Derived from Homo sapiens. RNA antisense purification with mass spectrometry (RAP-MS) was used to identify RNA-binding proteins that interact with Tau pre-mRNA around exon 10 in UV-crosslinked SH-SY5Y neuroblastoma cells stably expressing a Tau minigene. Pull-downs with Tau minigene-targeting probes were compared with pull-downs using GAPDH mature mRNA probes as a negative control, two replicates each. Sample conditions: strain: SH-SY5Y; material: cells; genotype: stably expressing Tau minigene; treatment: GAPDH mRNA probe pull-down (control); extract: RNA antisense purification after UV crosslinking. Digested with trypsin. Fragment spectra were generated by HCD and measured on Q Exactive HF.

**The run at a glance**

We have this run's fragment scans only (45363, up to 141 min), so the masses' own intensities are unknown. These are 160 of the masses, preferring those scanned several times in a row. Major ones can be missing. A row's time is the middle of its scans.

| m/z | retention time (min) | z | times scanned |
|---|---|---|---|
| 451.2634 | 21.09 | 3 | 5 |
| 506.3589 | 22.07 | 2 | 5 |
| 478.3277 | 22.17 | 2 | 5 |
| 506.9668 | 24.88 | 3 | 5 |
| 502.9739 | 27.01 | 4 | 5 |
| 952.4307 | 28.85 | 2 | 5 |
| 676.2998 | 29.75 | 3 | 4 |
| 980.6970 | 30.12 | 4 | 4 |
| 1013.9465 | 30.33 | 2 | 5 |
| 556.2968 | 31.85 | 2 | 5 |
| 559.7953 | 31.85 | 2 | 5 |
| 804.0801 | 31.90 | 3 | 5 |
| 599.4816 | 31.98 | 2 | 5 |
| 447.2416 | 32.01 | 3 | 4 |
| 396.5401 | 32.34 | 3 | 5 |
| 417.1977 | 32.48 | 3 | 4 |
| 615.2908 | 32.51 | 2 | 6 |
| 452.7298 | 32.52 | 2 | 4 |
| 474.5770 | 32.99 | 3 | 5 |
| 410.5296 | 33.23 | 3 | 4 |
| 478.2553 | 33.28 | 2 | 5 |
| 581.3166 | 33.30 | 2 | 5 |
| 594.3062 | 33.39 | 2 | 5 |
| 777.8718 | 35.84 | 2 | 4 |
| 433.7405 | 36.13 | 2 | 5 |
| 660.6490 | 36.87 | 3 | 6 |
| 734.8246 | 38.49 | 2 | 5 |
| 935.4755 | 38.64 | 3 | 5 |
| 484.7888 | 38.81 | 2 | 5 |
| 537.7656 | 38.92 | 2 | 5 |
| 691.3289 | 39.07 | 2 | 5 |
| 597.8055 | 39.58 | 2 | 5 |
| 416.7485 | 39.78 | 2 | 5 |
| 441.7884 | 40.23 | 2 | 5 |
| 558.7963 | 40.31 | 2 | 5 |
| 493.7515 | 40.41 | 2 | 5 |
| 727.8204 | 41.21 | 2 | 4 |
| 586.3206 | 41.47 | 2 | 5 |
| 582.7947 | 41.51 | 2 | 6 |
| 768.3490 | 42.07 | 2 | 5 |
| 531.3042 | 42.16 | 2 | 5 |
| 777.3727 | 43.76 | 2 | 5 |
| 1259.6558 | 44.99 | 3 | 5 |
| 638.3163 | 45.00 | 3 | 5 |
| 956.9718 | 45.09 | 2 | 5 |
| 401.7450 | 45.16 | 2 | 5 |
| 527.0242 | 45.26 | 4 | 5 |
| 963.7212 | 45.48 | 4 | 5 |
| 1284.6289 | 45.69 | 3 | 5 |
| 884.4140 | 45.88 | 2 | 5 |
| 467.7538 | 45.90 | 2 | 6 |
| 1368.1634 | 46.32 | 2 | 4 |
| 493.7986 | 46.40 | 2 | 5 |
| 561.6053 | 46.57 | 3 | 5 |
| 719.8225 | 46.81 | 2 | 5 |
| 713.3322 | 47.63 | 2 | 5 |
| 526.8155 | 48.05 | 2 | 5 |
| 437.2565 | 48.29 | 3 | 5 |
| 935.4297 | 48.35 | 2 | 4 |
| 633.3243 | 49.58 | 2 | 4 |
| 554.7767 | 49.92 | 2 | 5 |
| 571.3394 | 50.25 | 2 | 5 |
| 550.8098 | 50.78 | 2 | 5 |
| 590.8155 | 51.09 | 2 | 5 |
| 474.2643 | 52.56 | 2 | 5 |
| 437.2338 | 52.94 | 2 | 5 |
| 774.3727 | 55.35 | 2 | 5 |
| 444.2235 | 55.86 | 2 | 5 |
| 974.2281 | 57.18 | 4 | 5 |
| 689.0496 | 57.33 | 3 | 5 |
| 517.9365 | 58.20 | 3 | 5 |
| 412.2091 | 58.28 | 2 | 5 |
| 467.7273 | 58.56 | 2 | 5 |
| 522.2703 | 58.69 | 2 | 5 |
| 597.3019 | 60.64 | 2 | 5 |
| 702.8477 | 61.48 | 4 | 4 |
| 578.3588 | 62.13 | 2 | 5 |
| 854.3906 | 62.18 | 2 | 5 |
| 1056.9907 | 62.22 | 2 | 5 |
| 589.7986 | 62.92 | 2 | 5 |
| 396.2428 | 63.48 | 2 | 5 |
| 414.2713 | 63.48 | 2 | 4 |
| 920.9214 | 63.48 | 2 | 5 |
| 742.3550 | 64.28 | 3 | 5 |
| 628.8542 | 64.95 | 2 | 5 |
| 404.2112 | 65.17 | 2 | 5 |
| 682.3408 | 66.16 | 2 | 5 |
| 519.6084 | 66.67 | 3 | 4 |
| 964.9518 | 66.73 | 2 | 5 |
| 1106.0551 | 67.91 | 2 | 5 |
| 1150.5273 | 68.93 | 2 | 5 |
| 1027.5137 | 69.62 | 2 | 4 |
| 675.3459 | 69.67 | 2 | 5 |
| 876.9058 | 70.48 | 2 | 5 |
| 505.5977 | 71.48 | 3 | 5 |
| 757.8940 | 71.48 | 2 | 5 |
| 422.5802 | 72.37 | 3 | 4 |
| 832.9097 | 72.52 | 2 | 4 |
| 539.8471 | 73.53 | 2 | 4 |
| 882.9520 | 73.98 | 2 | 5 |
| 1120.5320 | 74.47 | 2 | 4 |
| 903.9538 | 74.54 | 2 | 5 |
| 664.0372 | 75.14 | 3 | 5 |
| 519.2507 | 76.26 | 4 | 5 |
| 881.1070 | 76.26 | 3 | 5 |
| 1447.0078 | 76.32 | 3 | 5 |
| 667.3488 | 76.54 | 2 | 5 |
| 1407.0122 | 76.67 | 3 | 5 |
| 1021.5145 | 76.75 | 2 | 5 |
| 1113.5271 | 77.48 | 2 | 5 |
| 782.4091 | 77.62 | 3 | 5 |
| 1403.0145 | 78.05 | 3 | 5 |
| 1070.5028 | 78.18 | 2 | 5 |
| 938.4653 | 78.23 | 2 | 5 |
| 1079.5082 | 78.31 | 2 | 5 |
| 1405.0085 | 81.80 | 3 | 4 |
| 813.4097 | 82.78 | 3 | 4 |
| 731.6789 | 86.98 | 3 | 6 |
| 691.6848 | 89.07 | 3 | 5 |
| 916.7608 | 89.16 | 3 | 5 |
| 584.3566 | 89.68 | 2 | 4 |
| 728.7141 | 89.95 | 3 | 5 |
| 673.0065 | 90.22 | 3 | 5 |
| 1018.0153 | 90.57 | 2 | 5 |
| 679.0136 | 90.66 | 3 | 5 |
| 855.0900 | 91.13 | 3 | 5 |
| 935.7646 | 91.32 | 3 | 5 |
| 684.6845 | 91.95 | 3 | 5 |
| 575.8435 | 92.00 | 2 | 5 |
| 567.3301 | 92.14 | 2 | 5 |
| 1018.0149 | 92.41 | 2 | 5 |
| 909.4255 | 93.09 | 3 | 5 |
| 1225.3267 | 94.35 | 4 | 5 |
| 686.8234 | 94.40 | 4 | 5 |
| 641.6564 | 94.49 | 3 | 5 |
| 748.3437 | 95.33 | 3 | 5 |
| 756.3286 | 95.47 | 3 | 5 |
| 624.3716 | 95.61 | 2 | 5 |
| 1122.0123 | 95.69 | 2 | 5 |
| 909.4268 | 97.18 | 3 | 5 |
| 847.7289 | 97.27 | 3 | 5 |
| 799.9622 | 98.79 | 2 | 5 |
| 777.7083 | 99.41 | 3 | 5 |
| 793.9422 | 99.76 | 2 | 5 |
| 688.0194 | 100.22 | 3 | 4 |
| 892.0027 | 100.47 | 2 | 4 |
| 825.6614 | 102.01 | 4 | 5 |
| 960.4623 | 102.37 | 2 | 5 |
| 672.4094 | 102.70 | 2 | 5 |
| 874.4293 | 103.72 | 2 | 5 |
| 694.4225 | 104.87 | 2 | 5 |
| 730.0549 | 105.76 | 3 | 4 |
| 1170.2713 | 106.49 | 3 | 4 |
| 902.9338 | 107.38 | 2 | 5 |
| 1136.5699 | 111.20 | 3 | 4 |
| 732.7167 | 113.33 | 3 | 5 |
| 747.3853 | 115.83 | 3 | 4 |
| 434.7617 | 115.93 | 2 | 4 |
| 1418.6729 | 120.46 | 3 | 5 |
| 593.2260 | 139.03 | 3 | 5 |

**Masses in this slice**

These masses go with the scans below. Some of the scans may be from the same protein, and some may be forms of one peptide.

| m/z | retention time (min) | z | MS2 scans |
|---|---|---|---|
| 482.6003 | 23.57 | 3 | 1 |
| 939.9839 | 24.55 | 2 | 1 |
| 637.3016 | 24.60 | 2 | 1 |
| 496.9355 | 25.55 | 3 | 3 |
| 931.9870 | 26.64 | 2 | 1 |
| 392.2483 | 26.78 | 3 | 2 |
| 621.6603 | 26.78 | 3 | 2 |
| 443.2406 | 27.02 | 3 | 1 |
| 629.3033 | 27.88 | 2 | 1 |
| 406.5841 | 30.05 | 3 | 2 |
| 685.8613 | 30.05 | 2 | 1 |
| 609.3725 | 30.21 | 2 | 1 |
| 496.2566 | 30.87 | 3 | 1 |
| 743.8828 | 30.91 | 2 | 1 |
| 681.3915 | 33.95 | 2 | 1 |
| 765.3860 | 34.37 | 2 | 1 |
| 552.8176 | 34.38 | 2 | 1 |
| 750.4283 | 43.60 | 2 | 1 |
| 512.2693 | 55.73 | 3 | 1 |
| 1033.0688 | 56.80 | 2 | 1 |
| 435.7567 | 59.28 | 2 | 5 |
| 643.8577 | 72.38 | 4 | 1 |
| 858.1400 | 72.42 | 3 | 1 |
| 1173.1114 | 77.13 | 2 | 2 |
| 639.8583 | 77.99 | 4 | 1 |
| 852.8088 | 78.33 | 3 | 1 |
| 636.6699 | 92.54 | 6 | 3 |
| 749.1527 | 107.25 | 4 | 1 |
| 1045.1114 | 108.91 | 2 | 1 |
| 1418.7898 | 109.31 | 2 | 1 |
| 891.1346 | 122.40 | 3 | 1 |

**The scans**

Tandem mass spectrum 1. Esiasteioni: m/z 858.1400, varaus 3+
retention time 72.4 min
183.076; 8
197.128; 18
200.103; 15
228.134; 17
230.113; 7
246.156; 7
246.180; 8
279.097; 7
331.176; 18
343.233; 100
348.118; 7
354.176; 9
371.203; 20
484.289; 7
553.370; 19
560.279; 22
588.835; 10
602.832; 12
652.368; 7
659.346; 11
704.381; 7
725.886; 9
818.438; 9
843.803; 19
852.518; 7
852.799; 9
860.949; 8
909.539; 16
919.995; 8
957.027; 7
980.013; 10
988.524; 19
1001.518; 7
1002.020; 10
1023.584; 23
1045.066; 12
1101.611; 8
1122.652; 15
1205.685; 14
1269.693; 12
Peaks accounted for:
mz,ion
343.233,y3
1023.584,y10
371.203,b3
553.370,y5
988.524,y18 2+
197.128,PV internal
909.539,y9
1122.652,y11
200.103,b2
1205.685,y12-CH4SO
602.832,b10 2+
1045.066,y19 2+
1269.693,y12
1002.020,b18-NH3 2+
980.013,y18-NH3 2+
354.176,b3-NH3
725.886,b12 2+
860.949,b15 2+
246.180,y2
1101.611,y20 2+
183.076,b2-NH3
919.995,y17 2+
652.368,b11 2+
1001.518,b18-H2O 2+
852.518,y8
484.289,b4
Rank 1: AQK(+43.01)LLHYLGHVM(+15.99)VNGPTTPIPVK
Match probability: 90%
Not ruled out: none close
Source protein: Pyruvate carboxylase, mitochondrial (PC, P11498)

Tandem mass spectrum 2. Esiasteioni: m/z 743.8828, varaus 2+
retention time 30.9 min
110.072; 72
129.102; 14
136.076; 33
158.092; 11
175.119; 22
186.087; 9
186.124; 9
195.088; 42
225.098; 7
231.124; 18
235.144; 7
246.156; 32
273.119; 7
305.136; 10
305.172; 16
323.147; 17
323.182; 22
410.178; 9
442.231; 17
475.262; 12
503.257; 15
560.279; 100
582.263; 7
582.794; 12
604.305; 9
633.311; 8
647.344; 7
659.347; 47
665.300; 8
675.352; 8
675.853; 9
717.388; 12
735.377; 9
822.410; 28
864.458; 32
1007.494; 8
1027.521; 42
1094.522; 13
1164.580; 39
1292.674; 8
Peaks accounted for:
mz,ion
110.072,Imm-H
1027.521,y8
195.088,b2
1164.580,y9
136.076,Imm-Y
864.458,y7
175.119,y1
323.182,b3
442.231,b7 2+
305.172,b3-H2O
717.388,y6
582.794,y9 2+
475.262,y4
158.092,y1-NH3
604.305,y5
186.124,GK internal
675.853,y11 2+ isotope
675.352,y11 2+
1292.674,y10
Rank 1: HGKHYFIEVNSR
Match probability: 99%
Not ruled out: none close
Source protein: Pyruvate carboxylase, mitochondrial (PC, P11498)

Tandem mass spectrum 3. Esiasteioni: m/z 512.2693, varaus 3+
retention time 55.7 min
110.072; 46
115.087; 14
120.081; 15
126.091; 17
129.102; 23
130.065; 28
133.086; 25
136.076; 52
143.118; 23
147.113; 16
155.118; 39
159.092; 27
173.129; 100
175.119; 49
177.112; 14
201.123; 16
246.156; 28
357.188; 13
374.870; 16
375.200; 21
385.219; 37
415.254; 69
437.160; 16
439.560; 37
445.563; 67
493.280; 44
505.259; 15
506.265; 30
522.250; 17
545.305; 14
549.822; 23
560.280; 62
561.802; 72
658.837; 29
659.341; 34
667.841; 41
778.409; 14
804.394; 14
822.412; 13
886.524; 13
Peaks accounted for:
mz,ion
173.129,a2
445.563,y11 3+
175.119,y1
493.280,y8 2+
667.841,y11 2+
385.219,y3-NH3
659.341,y5
506.265,precursor-H2O 3+
658.837,y11-H2O 2+
549.822,y9 2+
201.123,b2
437.160,b4
Rank 1: SLPDLGLRQENIR, carrying an aluminium ion in place of three protons (+23.958 Da) at an undetermined site
Match probability: 40%
Not ruled out: none close
Source protein: Pyruvate carboxylase, mitochondrial (PC, P11498), if the peptide is right

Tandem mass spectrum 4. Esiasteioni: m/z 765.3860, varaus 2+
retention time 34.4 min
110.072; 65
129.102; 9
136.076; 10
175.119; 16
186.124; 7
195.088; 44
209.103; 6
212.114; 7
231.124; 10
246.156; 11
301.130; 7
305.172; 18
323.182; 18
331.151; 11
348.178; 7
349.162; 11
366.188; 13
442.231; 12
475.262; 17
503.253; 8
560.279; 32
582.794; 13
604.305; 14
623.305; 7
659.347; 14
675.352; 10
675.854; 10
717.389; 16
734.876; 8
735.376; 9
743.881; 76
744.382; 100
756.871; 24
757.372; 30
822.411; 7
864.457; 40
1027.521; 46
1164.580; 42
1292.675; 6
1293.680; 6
Compared with scan 2, the neutral mass is about 43.01 Da heavier. Recurring here: that scan's y5, y6, y7, y8, y9, y9 2+, y10 and y11 2+. Shifted by that mass: that scan's b3 to 366.188.
Peaks accounted for:
mz,ion
110.072,Imm-H
1027.521,y8
1164.580,y9
864.457,y7
757.372,precursor-NH3 2+ isotope
756.871,precursor-NH3 2+
323.182,GKH internal
475.262,y4
175.119,y1
717.389,y6
604.305,y5
366.188,b3
582.794,y9 2+
349.162,b3-NH3
675.854,y11 2+ isotope
136.076,Imm-Y
675.352,y11 2+
348.178,b3-H2O
301.130,HY internal
186.124,GK internal
1293.680,y10 isotope
1292.675,y10
Rank 1: (+43.01)-HGKHYFIEVNSR
Match probability: 60%
Not ruled out: HGK(+43.01)HYFIEVNSR, 30%
The peaks do not settle the modification site.
Source protein: Pyruvate carboxylase, mitochondrial (PC, P11498)

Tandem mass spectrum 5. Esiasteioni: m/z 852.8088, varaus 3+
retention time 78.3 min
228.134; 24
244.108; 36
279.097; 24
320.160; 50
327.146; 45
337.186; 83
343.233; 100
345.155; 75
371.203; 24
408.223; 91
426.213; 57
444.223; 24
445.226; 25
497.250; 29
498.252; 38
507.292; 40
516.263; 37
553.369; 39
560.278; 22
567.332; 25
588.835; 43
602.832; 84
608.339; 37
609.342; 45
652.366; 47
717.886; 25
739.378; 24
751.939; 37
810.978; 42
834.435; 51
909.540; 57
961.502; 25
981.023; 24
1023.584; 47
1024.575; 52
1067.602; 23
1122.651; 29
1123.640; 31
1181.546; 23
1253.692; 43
Peaks accounted for:
mz,ion
343.233,y3
602.832,b10 2+
909.540,y9
652.366,b11 2+
1023.584,y10
1253.692,y12
553.369,y5
1122.651,y11
717.886,b12 2+
371.203,b3
1067.602,b9
Rank 1: AQK(+43.01)LLHYLGHVMVNGPTTPIPVK
Match probability: 35%
Not ruled out: none close
Source protein: Pyruvate carboxylase, mitochondrial (PC, P11498), if the peptide is right

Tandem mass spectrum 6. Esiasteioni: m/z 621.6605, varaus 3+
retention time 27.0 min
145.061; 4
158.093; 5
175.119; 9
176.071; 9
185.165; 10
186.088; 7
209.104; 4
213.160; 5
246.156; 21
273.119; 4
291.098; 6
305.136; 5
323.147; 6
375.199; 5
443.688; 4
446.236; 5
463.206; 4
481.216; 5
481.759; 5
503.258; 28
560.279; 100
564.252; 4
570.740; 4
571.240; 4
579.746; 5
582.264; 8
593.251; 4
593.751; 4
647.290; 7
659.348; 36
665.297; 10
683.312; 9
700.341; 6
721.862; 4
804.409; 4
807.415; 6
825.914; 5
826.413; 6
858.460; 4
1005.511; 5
Peaks accounted for:
mz,ion
503.258,y9 2+
185.165,a2
175.119,y1
826.413,y15 2+ isotope
807.415,y7
1005.511,y9
825.914,y15 2+
213.160,b2
158.093,y1-NH3
858.460,b8
721.862,y13 2+
Rank 1: VIAHGKDHPTAATK(+43.01)MSR
Match probability: 30%
Not ruled out: none close
Source protein: Pyruvate carboxylase, mitochondrial (PC, P11498), if the peptide is right

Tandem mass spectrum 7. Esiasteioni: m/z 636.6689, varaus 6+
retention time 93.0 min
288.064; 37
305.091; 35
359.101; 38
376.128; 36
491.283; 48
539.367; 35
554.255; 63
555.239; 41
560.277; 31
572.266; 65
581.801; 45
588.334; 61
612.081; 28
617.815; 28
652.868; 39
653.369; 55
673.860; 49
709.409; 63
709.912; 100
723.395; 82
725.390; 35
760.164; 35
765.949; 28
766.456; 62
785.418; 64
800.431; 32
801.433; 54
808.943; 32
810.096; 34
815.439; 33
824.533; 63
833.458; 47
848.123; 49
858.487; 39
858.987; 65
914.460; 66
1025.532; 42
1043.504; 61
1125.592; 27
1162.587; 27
Peaks accounted for:
mz,ion
723.395,y14 2+
858.987,y16 2+ isotope
572.266,b6
554.255,b6-H2O
588.334,y6
673.860,y13 2+
491.283,y5
581.801,y11 2+
1025.532,y10
555.239,b6-NH3
858.487,y16 2+
725.390,y7
815.439,y22 3+
800.431,y15-NH3 2+
808.943,y15 2+
1162.587,y11
Rank 1: LDNASAFQGAVISPHYDSLLVK(+43.01)VIAHGKDHPTAATK
Match probability: 40%
Not ruled out: none close
Source protein: Pyruvate carboxylase, mitochondrial (PC, P11498), if the peptide is right

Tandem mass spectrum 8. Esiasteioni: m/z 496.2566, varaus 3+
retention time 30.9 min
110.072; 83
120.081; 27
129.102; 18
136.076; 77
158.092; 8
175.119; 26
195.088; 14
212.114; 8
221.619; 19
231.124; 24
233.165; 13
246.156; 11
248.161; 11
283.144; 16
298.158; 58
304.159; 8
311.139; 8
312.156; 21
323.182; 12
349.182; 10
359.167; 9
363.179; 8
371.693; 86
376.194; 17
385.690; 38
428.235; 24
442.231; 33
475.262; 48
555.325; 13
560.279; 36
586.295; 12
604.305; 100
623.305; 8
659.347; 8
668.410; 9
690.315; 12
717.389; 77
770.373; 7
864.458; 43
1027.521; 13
Same neutral mass as scan 2, at another charge and at about the same time. Recurring here: that scan's b3, b7 2+, y1, y4, y5, y6, y7 and y8.
Peaks accounted for:
mz,ion
604.305,y5
110.072,Imm-H
717.389,y6
136.076,Imm-Y
475.262,y4
864.458,y7
385.690,b6 2+
442.231,b7 2+
120.081,Imm-F
175.119,y1
312.156,b5 2+
221.619,b4-H2O 2+
376.194,y3
283.144,YF-CO internal
195.088,b2
1027.521,y8
323.182,b3
586.295,y5-H2O
359.167,y3-NH3
311.139,YF internal
623.305,b5
158.092,y1-NH3
770.373,b6
Rank 1: HGKHYFIEVNSR
Match probability: 99%
Not ruled out: none close
Source protein: Pyruvate carboxylase, mitochondrial (PC, P11498)

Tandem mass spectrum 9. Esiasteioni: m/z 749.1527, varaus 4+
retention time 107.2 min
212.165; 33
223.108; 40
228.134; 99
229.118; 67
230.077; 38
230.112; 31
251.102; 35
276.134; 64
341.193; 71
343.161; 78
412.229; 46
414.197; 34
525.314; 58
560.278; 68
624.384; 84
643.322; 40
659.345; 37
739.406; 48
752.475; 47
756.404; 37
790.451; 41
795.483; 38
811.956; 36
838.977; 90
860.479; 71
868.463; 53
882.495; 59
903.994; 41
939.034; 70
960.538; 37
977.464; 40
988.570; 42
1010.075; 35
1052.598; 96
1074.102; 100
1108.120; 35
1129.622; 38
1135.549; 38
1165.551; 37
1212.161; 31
Peaks accounted for:
mz,ion
1074.102,y20 2+
228.134,GAV internal
624.384,y6
343.161,b3
341.193,y3
860.479,y15 2+
229.118,b2
525.314,y5
412.229,y4
903.994,y16 2+
1129.622,y21-NH3 2+
795.483,y7
960.538,y17 2+
811.956,y14 2+
1010.075,y18 2+
414.197,b4
230.112,ASA internal
Rank 1: LDNASAFQGAVISPHYDSLLVK(+43.01)VIAHGK
Match probability: 55%
Not ruled out: none close
Source protein: Pyruvate carboxylase, mitochondrial (PC, P11498), if the peptide is right

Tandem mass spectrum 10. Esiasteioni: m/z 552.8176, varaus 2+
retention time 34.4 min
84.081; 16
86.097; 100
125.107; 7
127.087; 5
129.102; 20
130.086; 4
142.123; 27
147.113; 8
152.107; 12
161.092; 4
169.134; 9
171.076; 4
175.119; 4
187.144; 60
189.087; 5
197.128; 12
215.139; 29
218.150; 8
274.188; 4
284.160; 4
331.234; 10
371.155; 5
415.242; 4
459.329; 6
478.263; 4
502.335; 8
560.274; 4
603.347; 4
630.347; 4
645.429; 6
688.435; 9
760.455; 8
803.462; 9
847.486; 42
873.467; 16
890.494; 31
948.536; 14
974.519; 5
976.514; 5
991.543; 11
Peaks accounted for:
mz,ion
86.097,Imm-L/I
187.144,a2
890.494,y8
215.139,b2
129.102,y1-H2O
84.081,Imm-K-NH3
873.467,y8-NH3
197.128,b2-H2O
991.543,y9
331.234,y3
803.462,y7
688.435,y6
147.113,y1
218.150,y2
502.335,y4
974.519,y9-NH3
189.087,TS internal
161.092,TS-CO internal
284.160,b3-H2O
130.086,y1-NH3
171.076,TS-H2O internal
Rank 1: LTSDSVK(+43.01)LAK
Match probability: 90%
Not ruled out: none close
Source protein: Pyruvate carboxylase, mitochondrial (PC, P11498)

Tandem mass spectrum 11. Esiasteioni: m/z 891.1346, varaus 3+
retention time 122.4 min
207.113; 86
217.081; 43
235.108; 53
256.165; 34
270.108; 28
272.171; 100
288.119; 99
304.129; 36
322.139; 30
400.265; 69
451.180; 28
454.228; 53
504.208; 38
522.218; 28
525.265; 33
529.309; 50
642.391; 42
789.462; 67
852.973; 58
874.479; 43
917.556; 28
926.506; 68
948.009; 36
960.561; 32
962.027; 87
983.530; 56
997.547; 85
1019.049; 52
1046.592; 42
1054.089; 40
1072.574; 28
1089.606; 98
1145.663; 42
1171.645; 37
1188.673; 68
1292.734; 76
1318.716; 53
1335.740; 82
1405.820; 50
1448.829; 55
Peaks accounted for:
mz,ion
272.171,y2
288.119,SEA internal
1089.606,y8
207.113,a2
1335.740,y10
400.265,y3
1188.673,y9
789.462,y6
983.530,y17 2+
1448.829,y11
1318.716,y10-NH3
235.108,b2
1019.049,y18 2+
529.309,y4
874.479,y15 2+
217.081,SE internal
642.391,y5
504.208,b5-H2O
1171.645,y9-NH3
948.009,y16 2+
304.129,b3-H2O
256.165,ALA internal
960.561,y7
322.139,b3
270.108,SEA-H2O internal
1072.574,y8-NH3
522.218,b5
451.180,b4
Rank 1: AYSEALAAFGNGALFVEK(+43.01)FIEKPR
Match probability: 90%
Not ruled out: none close
Source protein: Pyruvate carboxylase, mitochondrial (PC, P11498)

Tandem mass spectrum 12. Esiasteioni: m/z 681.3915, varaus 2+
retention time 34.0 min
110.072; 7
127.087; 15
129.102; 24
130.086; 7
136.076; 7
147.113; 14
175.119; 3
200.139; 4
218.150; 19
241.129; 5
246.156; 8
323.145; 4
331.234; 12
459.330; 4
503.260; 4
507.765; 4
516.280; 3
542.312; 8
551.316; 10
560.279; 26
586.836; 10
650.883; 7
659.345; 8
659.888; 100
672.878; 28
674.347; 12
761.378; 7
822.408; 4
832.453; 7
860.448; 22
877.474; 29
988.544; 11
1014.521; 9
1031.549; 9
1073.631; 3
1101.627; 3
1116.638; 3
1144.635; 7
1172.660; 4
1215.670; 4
Compared with scan 10, the neutral mass is about 257.15 Da heavier. Shared peaks include that scan's y1, y2 and y3.
Peaks accounted for:
mz,ion
672.878,precursor-NH3 2+
129.102,y1-H2O
860.448,b8
218.150,y2
147.113,y1
331.234,y3
674.347,b6
1031.549,b9
1014.521,b9-NH3
832.453,a8
761.378,b7
130.086,y1-NH3
1144.635,b10
241.129,b2-NH3
1215.670,b11
507.765,b9-NH3 2+
200.139,y2-H2O
516.280,b9 2+
1116.638,a10
Rank 1: TRLTSDSVK(+43.01)LAK
Match probability: 90%
Not ruled out: none close
Source protein: Pyruvate carboxylase, mitochondrial (PC, P11498)

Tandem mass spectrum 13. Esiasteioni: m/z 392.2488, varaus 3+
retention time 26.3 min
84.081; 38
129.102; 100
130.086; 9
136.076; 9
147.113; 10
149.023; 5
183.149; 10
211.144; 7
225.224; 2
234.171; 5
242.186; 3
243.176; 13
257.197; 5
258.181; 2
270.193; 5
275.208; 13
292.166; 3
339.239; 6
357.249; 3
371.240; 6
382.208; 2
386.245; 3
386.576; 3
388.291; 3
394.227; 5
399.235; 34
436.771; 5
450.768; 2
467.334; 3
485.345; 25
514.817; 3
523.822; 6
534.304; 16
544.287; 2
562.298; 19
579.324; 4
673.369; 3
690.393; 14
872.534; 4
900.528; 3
Peaks accounted for:
mz,ion
129.102,y1-H2O
84.081,Imm-K-NH3
399.235,b3
485.345,y4
562.298,b4
534.304,a4
690.393,b5
243.176,y4 2+
275.208,y2
183.149,PI-CO internal
147.113,y1
136.076,Imm-Y
130.086,y1-NH3
211.144,PI internal
339.239,KPI internal
371.240,a3
394.227,b6 2+
257.197,y2-H2O
270.193,b2
872.534,a7
514.817,b8 2+
467.334,y4-H2O
386.576,precursor-NH3 3+
388.291,y3
242.186,IK internal
386.245,precursor-H2O 3+
673.369,b5-NH3
900.528,b7
292.166,YK internal
450.768,b7 2+
544.287,b4-H2O
382.208,b3-NH3
258.181,y2-NH3
Rank 1: RLEYKPIKK
Match probability: 99%
Not ruled out: none close
Source protein: Pyruvate carboxylase, mitochondrial (PC, P11498)

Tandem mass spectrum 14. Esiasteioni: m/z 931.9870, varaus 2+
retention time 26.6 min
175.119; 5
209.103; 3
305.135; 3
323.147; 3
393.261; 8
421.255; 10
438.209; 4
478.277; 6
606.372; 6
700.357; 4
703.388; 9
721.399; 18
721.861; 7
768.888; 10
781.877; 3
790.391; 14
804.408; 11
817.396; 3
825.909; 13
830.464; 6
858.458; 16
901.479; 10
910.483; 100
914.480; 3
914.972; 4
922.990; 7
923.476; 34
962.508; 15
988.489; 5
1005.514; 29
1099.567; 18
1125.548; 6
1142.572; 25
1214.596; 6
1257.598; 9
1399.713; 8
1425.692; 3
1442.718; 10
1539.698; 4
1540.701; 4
Peaks accounted for:
mz,ion
923.476,precursor-NH3 2+
1005.514,y9
1142.572,y10
721.399,b7
858.458,b8
790.391,y14 2+
825.909,y15 2+
1442.718,y13
421.255,b4
703.388,b7-H2O
1257.598,y11
393.261,a4
721.861,y13 2+
478.277,b5
830.464,a8
1125.548,y10-NH3
606.372,b6
175.119,y1
988.489,y9-NH3
438.209,HGKD internal
781.877,y14-NH3 2+
1425.692,y13-NH3
209.103,AH internal
817.396,y15-NH3 2+
Rank 1: VIAHGKDHPTAATK(+43.01)MSR
Match probability: 85%
Not ruled out: none close
Source protein: Pyruvate carboxylase, mitochondrial (PC, P11498)

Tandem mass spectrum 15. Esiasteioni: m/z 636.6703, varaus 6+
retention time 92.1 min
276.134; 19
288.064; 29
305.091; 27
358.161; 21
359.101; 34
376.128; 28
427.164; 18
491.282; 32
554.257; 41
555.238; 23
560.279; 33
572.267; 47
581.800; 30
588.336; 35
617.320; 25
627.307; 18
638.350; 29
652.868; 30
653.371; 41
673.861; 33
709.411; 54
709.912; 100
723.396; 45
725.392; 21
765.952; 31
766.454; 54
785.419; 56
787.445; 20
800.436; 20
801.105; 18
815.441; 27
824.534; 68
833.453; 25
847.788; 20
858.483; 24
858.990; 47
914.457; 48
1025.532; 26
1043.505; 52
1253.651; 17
Peaks accounted for:
mz,ion
572.267,b6
858.990,y16 2+ isotope
723.396,y14 2+
554.257,b6-H2O
588.336,y6
673.861,y13 2+
491.282,y5
581.800,y11 2+
815.441,y22 3+
1025.532,y10
617.320,y12 2+
858.483,y16 2+
555.238,b6-NH3
725.392,y7
847.788,y23 3+
800.436,y15-NH3 2+
Rank 1: LDNASAFQGAVISPHYDSLLVK(+43.01)VIAHGKDHPTAATK
Match probability: 25%
Not ruled out: none close
Source protein: Pyruvate carboxylase, mitochondrial (PC, P11498), if the peptide is right

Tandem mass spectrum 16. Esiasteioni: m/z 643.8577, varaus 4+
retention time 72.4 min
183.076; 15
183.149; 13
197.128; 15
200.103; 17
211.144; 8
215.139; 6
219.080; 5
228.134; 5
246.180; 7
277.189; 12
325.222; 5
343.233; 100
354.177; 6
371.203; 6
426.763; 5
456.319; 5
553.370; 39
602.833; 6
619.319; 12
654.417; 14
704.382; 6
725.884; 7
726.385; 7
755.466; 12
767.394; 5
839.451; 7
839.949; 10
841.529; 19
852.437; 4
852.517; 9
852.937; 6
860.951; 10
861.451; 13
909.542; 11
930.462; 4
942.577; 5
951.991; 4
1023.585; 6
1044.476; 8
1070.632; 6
The same neutral mass as scan 1, at another charge and at about the same time. Shared peaks include scan 1's b12 2+, b15 2+, y2, y3, y5, y8, y9 and y10.
Peaks accounted for:
mz,ion
343.233,y3
553.370,y5
200.103,b2
183.076,b2-NH3
197.128,PV internal
654.417,y6
861.451,b15 2+ isotope
183.149,PI-CO internal
277.189,y5 2+
755.466,y7
909.542,y9
860.951,b15 2+
852.517,y8
211.144,PI internal
726.385,b12 2+ isotope
725.884,b12 2+
246.180,y2
602.833,b10 2+
371.203,b3
852.937,b15-NH3 2+ isotope
1023.585,y10
354.177,b3-NH3
426.763,y8 2+
456.319,y4
325.222,y3-H2O
852.437,b15-NH3 2+
Rank 1: AQK(+43.01)LLHYLGHVM(+15.99)VNGPTTPIPVK
Match probability: 85%
Not ruled out: none close
Source protein: Pyruvate carboxylase, mitochondrial (PC, P11498)

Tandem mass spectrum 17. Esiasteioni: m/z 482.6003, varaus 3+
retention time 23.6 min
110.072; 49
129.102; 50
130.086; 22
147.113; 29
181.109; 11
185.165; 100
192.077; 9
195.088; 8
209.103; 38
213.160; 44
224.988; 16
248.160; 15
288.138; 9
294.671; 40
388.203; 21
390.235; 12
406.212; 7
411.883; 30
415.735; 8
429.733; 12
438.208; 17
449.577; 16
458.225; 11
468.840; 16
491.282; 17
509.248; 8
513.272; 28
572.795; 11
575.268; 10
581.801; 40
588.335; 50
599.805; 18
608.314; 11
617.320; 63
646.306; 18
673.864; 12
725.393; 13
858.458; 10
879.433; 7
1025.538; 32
Against scan 14, this peptide measures about 417.18 Da lighter. The peaks in common include that scan's b8. Shifted by that mass, divided by the ion's charge: scan 14's y9 to 588.335 (y6 here), y10 to 725.393 (y7 here), y13 to 1025.538 (y10 here), y13 2+ to 513.272 (y10 2+ here), y14 2+ to 581.801 (y11 2+ here).
Peaks accounted for:
mz,ion
185.165,a2
617.320,y12 2+
129.102,y1-H2O
588.335,y6
110.072,Imm-H
213.160,b2
294.671,y6 2+
581.801,y11 2+
209.103,AH internal
1025.538,y10
411.883,y12 3+
147.113,y1
513.272,y10 2+
130.086,y1-NH3
388.203,y11 3+
491.282,y5
438.208,HGKD internal
449.577,y13 3+
248.160,y2
725.393,y7
673.864,y13 2+
390.235,y4
429.733,b8 2+
181.109,AH-CO internal
572.795,y11-H2O 2+
608.314,y12-H2O 2+
858.458,b8
195.088,HG internal
Rank 1: VIAHGKDHPTAATK
Match probability: 99%
Not ruled out: none close
Source protein: Pyruvate carboxylase, mitochondrial (PC, P11498)

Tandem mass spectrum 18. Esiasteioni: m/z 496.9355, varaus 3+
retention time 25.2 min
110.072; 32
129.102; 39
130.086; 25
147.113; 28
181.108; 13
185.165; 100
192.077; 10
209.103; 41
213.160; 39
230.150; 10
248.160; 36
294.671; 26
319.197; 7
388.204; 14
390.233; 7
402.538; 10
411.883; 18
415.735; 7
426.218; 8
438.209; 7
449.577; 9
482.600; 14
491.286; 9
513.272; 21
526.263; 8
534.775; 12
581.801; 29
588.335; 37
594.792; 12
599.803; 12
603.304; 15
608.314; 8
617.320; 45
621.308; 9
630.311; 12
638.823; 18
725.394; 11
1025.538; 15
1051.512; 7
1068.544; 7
Relative to scan 17, this peptide measures about 43.01 Da heavier. The peaks in common include scan 17's b2, y1, y2, y4, y5, y6, y6 2+ and y7. Moved by the same mass, divided by the ion's charge: scan 17's y10 to 1068.544, y10 2+ to 534.775, y11 2+ to 603.304, y11 3+ to 402.538, y12 2+ to 638.823.
Peaks accounted for:
mz,ion
185.165,a2
209.103,AH internal
213.160,b2
129.102,y1-H2O
588.335,y6
248.160,y2
110.072,Imm-H
147.113,y1
294.671,y6 2+
130.086,y1-NH3
638.823,y12 2+
603.304,y11 2+
181.108,AH-CO internal
630.311,y12-NH3 2+
534.775,y10 2+
594.792,y11-NH3 2+
725.394,y7
230.150,y2-H2O
402.538,y11 3+
491.286,y5
426.218,y12 3+
526.263,y10-NH3 2+
319.197,y3
390.233,y4
1068.544,y10
1051.512,y10-NH3
Rank 1: VIAHGK(+43.01)DHPTAATK
Match probability: 80%
Not ruled out: none close
Source protein: Pyruvate carboxylase, mitochondrial (PC, P11498), if the peptide is right

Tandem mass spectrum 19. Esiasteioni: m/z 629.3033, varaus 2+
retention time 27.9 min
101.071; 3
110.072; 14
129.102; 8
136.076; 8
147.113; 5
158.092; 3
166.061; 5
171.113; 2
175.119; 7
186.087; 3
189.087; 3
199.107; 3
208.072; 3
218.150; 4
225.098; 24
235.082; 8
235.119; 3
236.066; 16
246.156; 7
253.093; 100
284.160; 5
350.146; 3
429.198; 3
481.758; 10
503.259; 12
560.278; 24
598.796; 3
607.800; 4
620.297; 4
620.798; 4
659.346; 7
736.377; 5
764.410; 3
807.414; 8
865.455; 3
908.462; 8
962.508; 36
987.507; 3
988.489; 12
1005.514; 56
Compared with scan 14, the neutral mass is about 605.37 Da lighter. Shared peaks include that scan's y1 and y9. Shifted by that mass: scan 14's b8 to 253.093 (b2 here).
Peaks accounted for:
mz,ion
253.093,b2
1005.514,y9
225.098,a2
110.072,Imm-H
503.259,y9 2+
988.489,y9-NH3
807.414,y7
908.462,y8
235.082,b2-H2O
175.119,y1
736.377,y6
620.798,precursor-H2O 2+ isotope
620.297,precursor-H2O 2+
987.507,y9-H2O
235.119,HP internal
158.092,y1-NH3
199.107,PT internal
350.146,b3
171.113,PT-CO internal
Rank 1: DHPTAATK(+43.01)MSR
Match probability: 80%
Not ruled out: none close
Source protein: Pyruvate carboxylase, mitochondrial (PC, P11498), if the peptide is right

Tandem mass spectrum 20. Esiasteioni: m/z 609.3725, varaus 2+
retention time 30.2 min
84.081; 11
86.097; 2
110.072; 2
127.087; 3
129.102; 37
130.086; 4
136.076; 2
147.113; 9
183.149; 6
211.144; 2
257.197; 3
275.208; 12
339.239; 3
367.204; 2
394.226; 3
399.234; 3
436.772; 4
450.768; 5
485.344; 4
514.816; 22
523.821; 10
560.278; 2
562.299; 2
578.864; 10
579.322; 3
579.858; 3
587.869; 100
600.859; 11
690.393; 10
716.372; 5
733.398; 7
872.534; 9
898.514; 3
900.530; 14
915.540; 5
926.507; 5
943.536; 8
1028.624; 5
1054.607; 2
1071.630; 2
Compared with scan 13, this peptide measures about 43.01 Da heavier. Shared peaks include scan 13's b3, b4, y1, y2 and y4. Shifted by that mass: that scan's b5 to 733.398, b7 to 943.536.
Peaks accounted for:
mz,ion
129.102,y1-H2O
275.208,y2
600.859,precursor-NH3 2+
84.081,Imm-K-NH3
147.113,y1
943.536,b7
733.398,b5
716.372,b5-NH3
926.507,b7-NH3
915.540,a7
485.344,y4
130.086,y1-NH3
339.239,PIK internal
257.197,y2-H2O
399.234,b3
1054.607,b8-NH3
1071.630,b8
562.299,b4
136.076,Imm-Y
367.204,b5 2+
86.097,Imm-L/I
Rank 1: RLEYK(+43.01)PIKK
Match probability: 90%
Not ruled out: none close
Source protein: Pyruvate carboxylase, mitochondrial (PC, P11498)

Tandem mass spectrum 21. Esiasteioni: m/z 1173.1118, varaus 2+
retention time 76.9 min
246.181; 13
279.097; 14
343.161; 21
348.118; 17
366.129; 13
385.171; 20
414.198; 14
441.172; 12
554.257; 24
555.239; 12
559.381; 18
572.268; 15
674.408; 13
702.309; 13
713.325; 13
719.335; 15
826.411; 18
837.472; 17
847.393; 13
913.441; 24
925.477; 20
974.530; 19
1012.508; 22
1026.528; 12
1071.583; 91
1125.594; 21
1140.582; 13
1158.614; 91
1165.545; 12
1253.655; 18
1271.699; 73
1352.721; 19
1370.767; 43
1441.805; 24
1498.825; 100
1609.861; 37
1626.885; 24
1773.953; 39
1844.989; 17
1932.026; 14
Peaks accounted for:
mz,ion
1498.825,y14
1071.583,y9
1158.614,y10
1271.699,y11
1370.767,y12
1773.953,y16
1609.861,y15-NH3
1626.885,y15
554.257,b6-H2O
1441.805,y13
343.161,b3
974.530,y8
559.381,y5
837.472,y7
348.118,YDS-H2O internal
1844.989,y17
572.268,b6
719.335,b7
1932.026,y18
279.097,YD internal
414.198,b4
366.129,YDS internal
702.309,b7-NH3
713.325,PHYDSL internal
847.393,b8
246.181,y2
674.408,y6
555.239,b6-NH3
Rank 1: LDNASAFQGAVISPHYDSLLVK
Match probability: 99%
Not ruled out: none close
Source protein: Pyruvate carboxylase, mitochondrial (PC, P11498)

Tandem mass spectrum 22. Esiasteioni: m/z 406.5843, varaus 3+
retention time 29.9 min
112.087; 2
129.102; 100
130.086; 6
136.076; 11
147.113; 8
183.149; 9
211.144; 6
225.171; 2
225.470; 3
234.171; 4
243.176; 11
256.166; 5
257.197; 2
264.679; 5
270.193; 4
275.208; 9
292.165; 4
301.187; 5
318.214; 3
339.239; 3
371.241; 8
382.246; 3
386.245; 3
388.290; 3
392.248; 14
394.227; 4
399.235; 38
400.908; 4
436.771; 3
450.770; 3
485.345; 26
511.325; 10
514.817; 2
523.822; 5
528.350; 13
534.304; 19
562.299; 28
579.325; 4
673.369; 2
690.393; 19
The same neutral mass as scan 20, at another charge and at about the same time. A modification may sit on another residue here, which would move the fragments between the two sites. The peaks in common include scan 20's b3, b4 and y1.
Peaks accounted for:
mz,ion
129.102,y1-H2O
399.235,b3
562.299,b4
690.393,b5
534.304,a4
528.350,y4
136.076,Imm-Y
511.325,y4-NH3
183.149,PI-CO internal
371.241,a3
147.113,y1
211.144,PI internal
130.086,y1-NH3
301.187,y2-NH3
256.166,y4-NH3 2+
264.679,y4 2+
394.227,b6 2+
400.908,precursor-NH3 3+
270.193,b2
292.165,YK internal
339.239,KPI internal
318.214,y2
382.246,PIK(+43.01) internal
450.770,b7 2+
673.369,b5-NH3
112.087,Imm-R-NH3
Rank 1: RLEYKPIK(+43.01)K
Match probability: 85%
Not ruled out: none close
Source protein: Pyruvate carboxylase, mitochondrial (PC, P11498)

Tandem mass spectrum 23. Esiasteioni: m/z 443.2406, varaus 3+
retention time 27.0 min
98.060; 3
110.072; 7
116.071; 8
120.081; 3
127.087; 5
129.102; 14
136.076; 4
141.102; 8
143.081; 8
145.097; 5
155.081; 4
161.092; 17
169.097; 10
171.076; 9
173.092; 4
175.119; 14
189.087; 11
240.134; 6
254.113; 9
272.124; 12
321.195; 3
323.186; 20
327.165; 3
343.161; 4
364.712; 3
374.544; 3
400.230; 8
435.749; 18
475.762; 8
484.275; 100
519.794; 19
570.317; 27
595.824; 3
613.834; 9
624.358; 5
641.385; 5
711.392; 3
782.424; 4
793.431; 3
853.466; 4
Peaks accounted for:
mz,ion
484.275,y9 2+
570.317,y11 2+
519.794,y10 2+
435.749,y8 2+
161.092,a2
175.119,y1
272.124,b3-H2O
189.087,b2
169.097,AP internal
171.076,b2-H2O
613.834,y12 2+
475.762,y9-NH3 2+
400.230,y7 2+
141.102,AP-CO internal
143.081,AA internal
240.134,APA internal
641.385,y5
624.358,y5-NH3
145.097,TA-CO internal
782.424,y7-NH3
343.161,b4-H2O
155.081,TA-H2O internal
853.466,y8-NH3
173.092,TA internal
711.392,y6-NH3
327.165,PAAS internal
364.712,y6 2+
321.195,y5 2+
Rank 1: TSTAPAASPNVRR
Match probability: 99%
Not ruled out: none close
Source protein: Pyruvate carboxylase, mitochondrial (PC, P11498)

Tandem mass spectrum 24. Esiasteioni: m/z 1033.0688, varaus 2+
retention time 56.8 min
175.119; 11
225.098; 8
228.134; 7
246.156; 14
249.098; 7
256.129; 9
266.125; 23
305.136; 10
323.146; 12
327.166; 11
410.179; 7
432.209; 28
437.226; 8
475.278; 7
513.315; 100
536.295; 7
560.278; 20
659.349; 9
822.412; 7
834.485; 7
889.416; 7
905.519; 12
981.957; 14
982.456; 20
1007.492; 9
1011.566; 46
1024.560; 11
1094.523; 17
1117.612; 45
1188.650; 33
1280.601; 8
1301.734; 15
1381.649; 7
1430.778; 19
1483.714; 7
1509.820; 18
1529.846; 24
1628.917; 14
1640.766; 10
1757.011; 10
Peaks accounted for:
mz,ion
513.315,y4
1117.612,y10
1188.650,y11
1529.846,y14
266.125,b2
1430.778,y13
1301.734,y12
1628.917,y15
1024.560,precursor-NH3 2+
175.119,y1
437.226,b3
536.295,b4
249.098,b2-NH3
Rank 1: HQK(+43.01)VVEIAPAAHLDPQLR
Match probability: 90%
Not ruled out: none close
Source protein: Pyruvate carboxylase, mitochondrial (PC, P11498)

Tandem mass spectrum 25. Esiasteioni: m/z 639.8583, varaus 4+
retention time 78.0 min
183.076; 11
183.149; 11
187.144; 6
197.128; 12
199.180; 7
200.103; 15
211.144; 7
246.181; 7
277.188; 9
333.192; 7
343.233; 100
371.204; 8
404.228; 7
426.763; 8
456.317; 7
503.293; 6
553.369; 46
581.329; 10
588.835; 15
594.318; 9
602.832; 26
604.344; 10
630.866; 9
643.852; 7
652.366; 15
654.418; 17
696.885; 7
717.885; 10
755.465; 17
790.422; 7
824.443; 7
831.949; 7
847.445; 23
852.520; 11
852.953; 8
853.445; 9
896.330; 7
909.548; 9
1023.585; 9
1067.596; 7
Compared with scan 1, this peptide measures about 15.99 Da lighter. Shared peaks include scan 1's b10 2+, b11 2+, y2, y3, y5, y8, y9 and y10. Moved by the same mass, divided by the ion's charge: that scan's b12 2+ to 717.885, b15 2+ to 852.953.
Peaks accounted for:
mz,ion
343.233,y3
553.369,y5
602.832,b10 2+
654.418,y6
755.465,y7
200.103,b2
652.366,b11 2+
197.128,PV internal
183.076,b2-NH3
183.149,PI-CO internal
852.520,y8
717.885,b12 2+
1023.585,y10
277.188,y5 2+
909.548,y9
594.318,b10-NH3 2+
371.204,b3
852.953,b15 2+
426.763,y8 2+
1067.596,b9
824.443,b14 2+
456.317,y4
211.144,PI internal
643.852,b11-NH3 2+
246.181,y2
503.293,y10-H2O 2+
Rank 1: AQK(+43.01)LLHYLGHVMVNGPTTPIPVK
Match probability: 90%
Not ruled out: none close
Source protein: Pyruvate carboxylase, mitochondrial (PC, P11498)

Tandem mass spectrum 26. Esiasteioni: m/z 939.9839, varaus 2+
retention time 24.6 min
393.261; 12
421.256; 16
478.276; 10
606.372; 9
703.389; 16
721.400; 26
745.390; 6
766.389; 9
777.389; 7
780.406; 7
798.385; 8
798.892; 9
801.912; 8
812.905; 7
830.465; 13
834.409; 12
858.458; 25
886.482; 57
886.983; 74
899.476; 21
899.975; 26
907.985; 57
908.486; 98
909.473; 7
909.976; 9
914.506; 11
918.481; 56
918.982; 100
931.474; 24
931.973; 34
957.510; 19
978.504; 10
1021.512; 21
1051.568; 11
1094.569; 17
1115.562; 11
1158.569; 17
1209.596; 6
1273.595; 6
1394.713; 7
Peaks accounted for: no assignments
Rank 1: no reliable match

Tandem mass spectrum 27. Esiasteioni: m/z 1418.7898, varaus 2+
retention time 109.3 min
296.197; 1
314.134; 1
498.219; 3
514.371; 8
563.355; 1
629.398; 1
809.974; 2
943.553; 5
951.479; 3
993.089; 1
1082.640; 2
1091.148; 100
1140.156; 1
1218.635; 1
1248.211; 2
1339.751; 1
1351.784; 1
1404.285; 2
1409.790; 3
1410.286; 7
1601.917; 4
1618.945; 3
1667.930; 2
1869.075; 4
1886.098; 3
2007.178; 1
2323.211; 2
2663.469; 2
Peaks accounted for:
mz,ion
1091.148,y21 2+
514.371,y4
1410.286,precursor-NH3 2+
943.553,y18 2+
1601.917,y15-NH3
1869.075,y18-NH3
1409.790,precursor-H2O 2+
1618.945,y15
951.479,b10
498.219,PSPTD internal
1886.098,y18
1082.640,y21-NH3 2+
2323.211,b24
809.974,y15 2+
1140.156,y22-NH3 2+
1218.635,b13
563.355,PVVPAV internal
314.134,PTD internal
1339.751,y26 2+
993.089,y19 2+
1351.784,y12
629.398,y5
296.197,PVV internal
Rank 1: ASPSPTDPVVPAVPIGPPPAGFRDILLR
Match probability: 90%
Not ruled out: none close
Source protein: Pyruvate carboxylase, mitochondrial (PC, P11498)

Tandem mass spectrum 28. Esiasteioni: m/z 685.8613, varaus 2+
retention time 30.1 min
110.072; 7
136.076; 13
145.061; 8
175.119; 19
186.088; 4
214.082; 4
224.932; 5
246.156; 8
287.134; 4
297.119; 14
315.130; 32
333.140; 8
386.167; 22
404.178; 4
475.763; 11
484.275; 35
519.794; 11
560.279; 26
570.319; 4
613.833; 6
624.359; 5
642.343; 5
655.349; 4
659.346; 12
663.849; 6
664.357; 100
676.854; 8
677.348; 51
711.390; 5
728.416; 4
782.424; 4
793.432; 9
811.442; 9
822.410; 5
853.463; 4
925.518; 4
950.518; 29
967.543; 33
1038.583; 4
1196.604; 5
Compared with scan 23, the neutral mass is about 43.01 Da heavier. The peaks in common include scan 23's y1, y9 2+, y10 2+, y11 2+ and y12 2+.
Peaks accounted for:
mz,ion
677.348,precursor-NH3 2+
484.275,y9 2+
967.543,y9
315.130,b3-H2O
950.518,y9-NH3
386.167,b4-H2O
175.119,y1
519.794,y10 2+
475.763,y9-NH3 2+
333.140,b3
145.061,b1
676.854,precursor-H2O 2+
613.833,y12 2+
624.359,y5-NH3
711.390,y6-NH3
1196.604,b12
570.319,y11 2+
728.416,y6
1038.583,y10
782.424,y7-NH3
853.463,y8-NH3
404.178,b4
214.082,b2-H2O
Rank 1: (+43.01)-TSTAPAASPNVRR
Match probability: 90%
Not ruled out: none close
Source protein: Pyruvate carboxylase, mitochondrial (PC, P11498)

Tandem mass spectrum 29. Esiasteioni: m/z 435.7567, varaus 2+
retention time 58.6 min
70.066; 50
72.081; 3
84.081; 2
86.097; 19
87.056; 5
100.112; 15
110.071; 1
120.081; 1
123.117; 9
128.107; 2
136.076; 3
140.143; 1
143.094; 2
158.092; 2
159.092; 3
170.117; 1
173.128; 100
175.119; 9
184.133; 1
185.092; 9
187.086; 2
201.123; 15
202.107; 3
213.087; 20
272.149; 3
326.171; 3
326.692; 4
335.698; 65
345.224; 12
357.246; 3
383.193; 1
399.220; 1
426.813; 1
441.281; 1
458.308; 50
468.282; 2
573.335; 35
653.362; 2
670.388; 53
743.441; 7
Peaks accounted for:
mz,ion
173.128,a2
335.698,y6 2+
670.388,y6
458.308,y4
70.066,Imm-P
573.335,y5
213.087,PD internal
86.097,Imm-L/I
201.123,b2
345.224,y3
175.119,y1
185.092,PD-CO internal
326.692,y6-H2O 2+
326.171,LPD internal
653.362,y6-NH3
158.092,y1-NH3
441.281,y4-NH3
383.193,PDLG internal
Rank 1: SLPDLGLR
Match probability: 99%
Not ruled out: none close
Source protein: Pyruvate carboxylase, mitochondrial (PC, P11498)

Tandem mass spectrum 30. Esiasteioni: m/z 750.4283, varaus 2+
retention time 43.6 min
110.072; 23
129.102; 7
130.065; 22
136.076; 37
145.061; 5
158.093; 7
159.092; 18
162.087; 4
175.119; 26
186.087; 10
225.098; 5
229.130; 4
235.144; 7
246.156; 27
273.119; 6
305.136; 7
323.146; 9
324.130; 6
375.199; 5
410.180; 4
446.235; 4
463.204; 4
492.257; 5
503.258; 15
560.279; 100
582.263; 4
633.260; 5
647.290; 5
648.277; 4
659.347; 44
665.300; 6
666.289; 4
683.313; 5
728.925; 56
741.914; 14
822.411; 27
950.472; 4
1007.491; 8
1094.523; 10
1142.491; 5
Peaks accounted for:
mz,ion
175.119,y1
741.914,precursor-NH3 2+
158.093,y1-NH3
Rank 1: K(+43.01)VMVANRGEIAIR
Match probability: 30%
Not ruled out: none close
Source protein: Pyruvate carboxylase, mitochondrial (PC, P11498), if the peptide is right

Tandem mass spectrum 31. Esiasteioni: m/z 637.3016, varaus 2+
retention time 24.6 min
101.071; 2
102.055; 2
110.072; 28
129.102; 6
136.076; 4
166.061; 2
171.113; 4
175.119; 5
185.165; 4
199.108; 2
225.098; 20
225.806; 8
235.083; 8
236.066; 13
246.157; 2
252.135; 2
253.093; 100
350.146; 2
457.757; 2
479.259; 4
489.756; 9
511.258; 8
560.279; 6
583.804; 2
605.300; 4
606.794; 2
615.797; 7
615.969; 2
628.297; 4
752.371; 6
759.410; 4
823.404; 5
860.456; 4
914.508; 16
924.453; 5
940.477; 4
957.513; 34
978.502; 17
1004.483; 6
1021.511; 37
Peaks accounted for:
mz,ion
253.093,b2
1021.511,y9
957.513,y9-CH4SO
110.072,Imm-H
225.098,a2
511.258,y9 2+
235.083,b2-H2O
1004.483,y9-NH3
752.371,y6
924.453,y8
823.404,y7
175.119,y1
479.259,y9-CH4SO 2+
628.297,precursor-H2O 2+
759.410,y7-CH4SO
605.300,precursor-CH4SO 2+
860.456,y8-CH4SO
171.113,PT-CO internal
350.146,b3
199.108,PT internal
Rank 1: DHPTAATK(+43.01)M(+15.99)SR
Match probability: 85%
Not ruled out: none close
Source protein: Pyruvate carboxylase, mitochondrial (PC, P11498)

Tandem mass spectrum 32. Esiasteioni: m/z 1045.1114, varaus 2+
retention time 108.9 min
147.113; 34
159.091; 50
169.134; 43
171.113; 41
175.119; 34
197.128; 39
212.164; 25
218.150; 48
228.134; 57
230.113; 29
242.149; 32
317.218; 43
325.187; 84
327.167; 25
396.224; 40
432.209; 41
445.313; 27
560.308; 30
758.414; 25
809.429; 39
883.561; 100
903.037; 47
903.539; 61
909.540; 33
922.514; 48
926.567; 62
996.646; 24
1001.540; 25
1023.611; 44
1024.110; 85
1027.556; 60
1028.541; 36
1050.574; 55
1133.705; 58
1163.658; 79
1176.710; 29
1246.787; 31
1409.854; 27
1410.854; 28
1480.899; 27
Peaks accounted for: no assignments
Rank 1: unknown

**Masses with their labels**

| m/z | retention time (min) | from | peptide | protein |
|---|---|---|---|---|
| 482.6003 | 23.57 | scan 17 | VIAHGKDHPTAATK | PC |
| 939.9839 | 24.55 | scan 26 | unassigned | - |
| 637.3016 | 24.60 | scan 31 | DHPTAATK(+43.01)M(+15.99)SR | PC |
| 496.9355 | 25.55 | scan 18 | VIAHGK(+43.01)DHPTAATK (uncertain) | PC, if the peptide is right |
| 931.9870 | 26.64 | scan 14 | VIAHGKDHPTAATK(+43.01)MSR | PC |
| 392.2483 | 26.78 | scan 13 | RLEYKPIKK | PC |
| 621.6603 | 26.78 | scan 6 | VIAHGKDHPTAATK(+43.01)MSR (only a guess) | PC, if the peptide is right |
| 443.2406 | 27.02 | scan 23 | TSTAPAASPNVRR | PC |
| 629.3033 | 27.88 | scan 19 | DHPTAATK(+43.01)MSR (uncertain) | PC, if the peptide is right |
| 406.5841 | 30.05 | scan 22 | RLEYKPIK(+43.01)K | PC |
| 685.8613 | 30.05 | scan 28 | (+43.01)-TSTAPAASPNVRR | PC |
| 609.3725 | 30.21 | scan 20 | RLEYK(+43.01)PIKK | PC |
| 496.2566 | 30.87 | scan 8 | HGKHYFIEVNSR | PC |
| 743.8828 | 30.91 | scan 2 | HGKHYFIEVNSR | PC |
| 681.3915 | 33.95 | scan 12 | TRLTSDSVK(+43.01)LAK | PC |
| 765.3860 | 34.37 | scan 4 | (+43.01)-HGKHYFIEVNSR (site uncertain) | PC |
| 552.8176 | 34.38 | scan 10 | LTSDSVK(+43.01)LAK | PC |
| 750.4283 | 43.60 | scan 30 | K(+43.01)VMVANRGEIAIR (only a guess) | PC, if the peptide is right |
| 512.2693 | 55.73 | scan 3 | SLPDLGLRQENIR + an aluminium ion in place of three protons (+23.958 Da) (site open) (only a guess) | PC, if the peptide is right |
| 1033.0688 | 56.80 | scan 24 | HQK(+43.01)VVEIAPAAHLDPQLR | PC |
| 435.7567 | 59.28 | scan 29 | SLPDLGLR | PC |
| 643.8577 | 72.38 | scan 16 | AQK(+43.01)LLHYLGHVM(+15.99)VNGPTTPIPVK | PC |
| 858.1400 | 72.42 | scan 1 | AQK(+43.01)LLHYLGHVM(+15.99)VNGPTTPIPVK | PC |
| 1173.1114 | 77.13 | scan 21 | LDNASAFQGAVISPHYDSLLVK | PC |
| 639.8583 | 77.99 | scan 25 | AQK(+43.01)LLHYLGHVMVNGPTTPIPVK | PC |
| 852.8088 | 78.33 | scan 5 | AQK(+43.01)LLHYLGHVMVNGPTTPIPVK (only a guess) | PC, if the peptide is right |
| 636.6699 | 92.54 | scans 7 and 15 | LDNASAFQGAVISPHYDSLLVK(+43.01)VIAHGKDHPTAATK (only a guess) | PC, if the peptide is right |
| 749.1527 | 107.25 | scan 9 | LDNASAFQGAVISPHYDSLLVK(+43.01)VIAHGK (uncertain) | PC, if the peptide is right |
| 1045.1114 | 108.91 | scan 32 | unassigned | - |
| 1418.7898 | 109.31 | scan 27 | ASPSPTDPVVPAVPIGPPPAGFRDILLR | PC |
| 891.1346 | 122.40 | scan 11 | AYSEALAAFGNGALFVEK(+43.01)FIEKPR | PC |

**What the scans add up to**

- Scans 1, 2, 4, 8, 10, 11, 12, 13, 14, 16, 17, 20, 21, 22, 23, 24, 25, 27, 28, 29 and 31: 14 peptides of Pyruvate carboxylase, mitochondrial (PC, P11498). These scans cover residues 19-39, 220-243, 271-300, 317-328, 356-363, 407-445 and 497-547 of its 1178 residues. Scans 3, 5, 6, 7, 9, 15, 18, 19 and 30 may belong here too.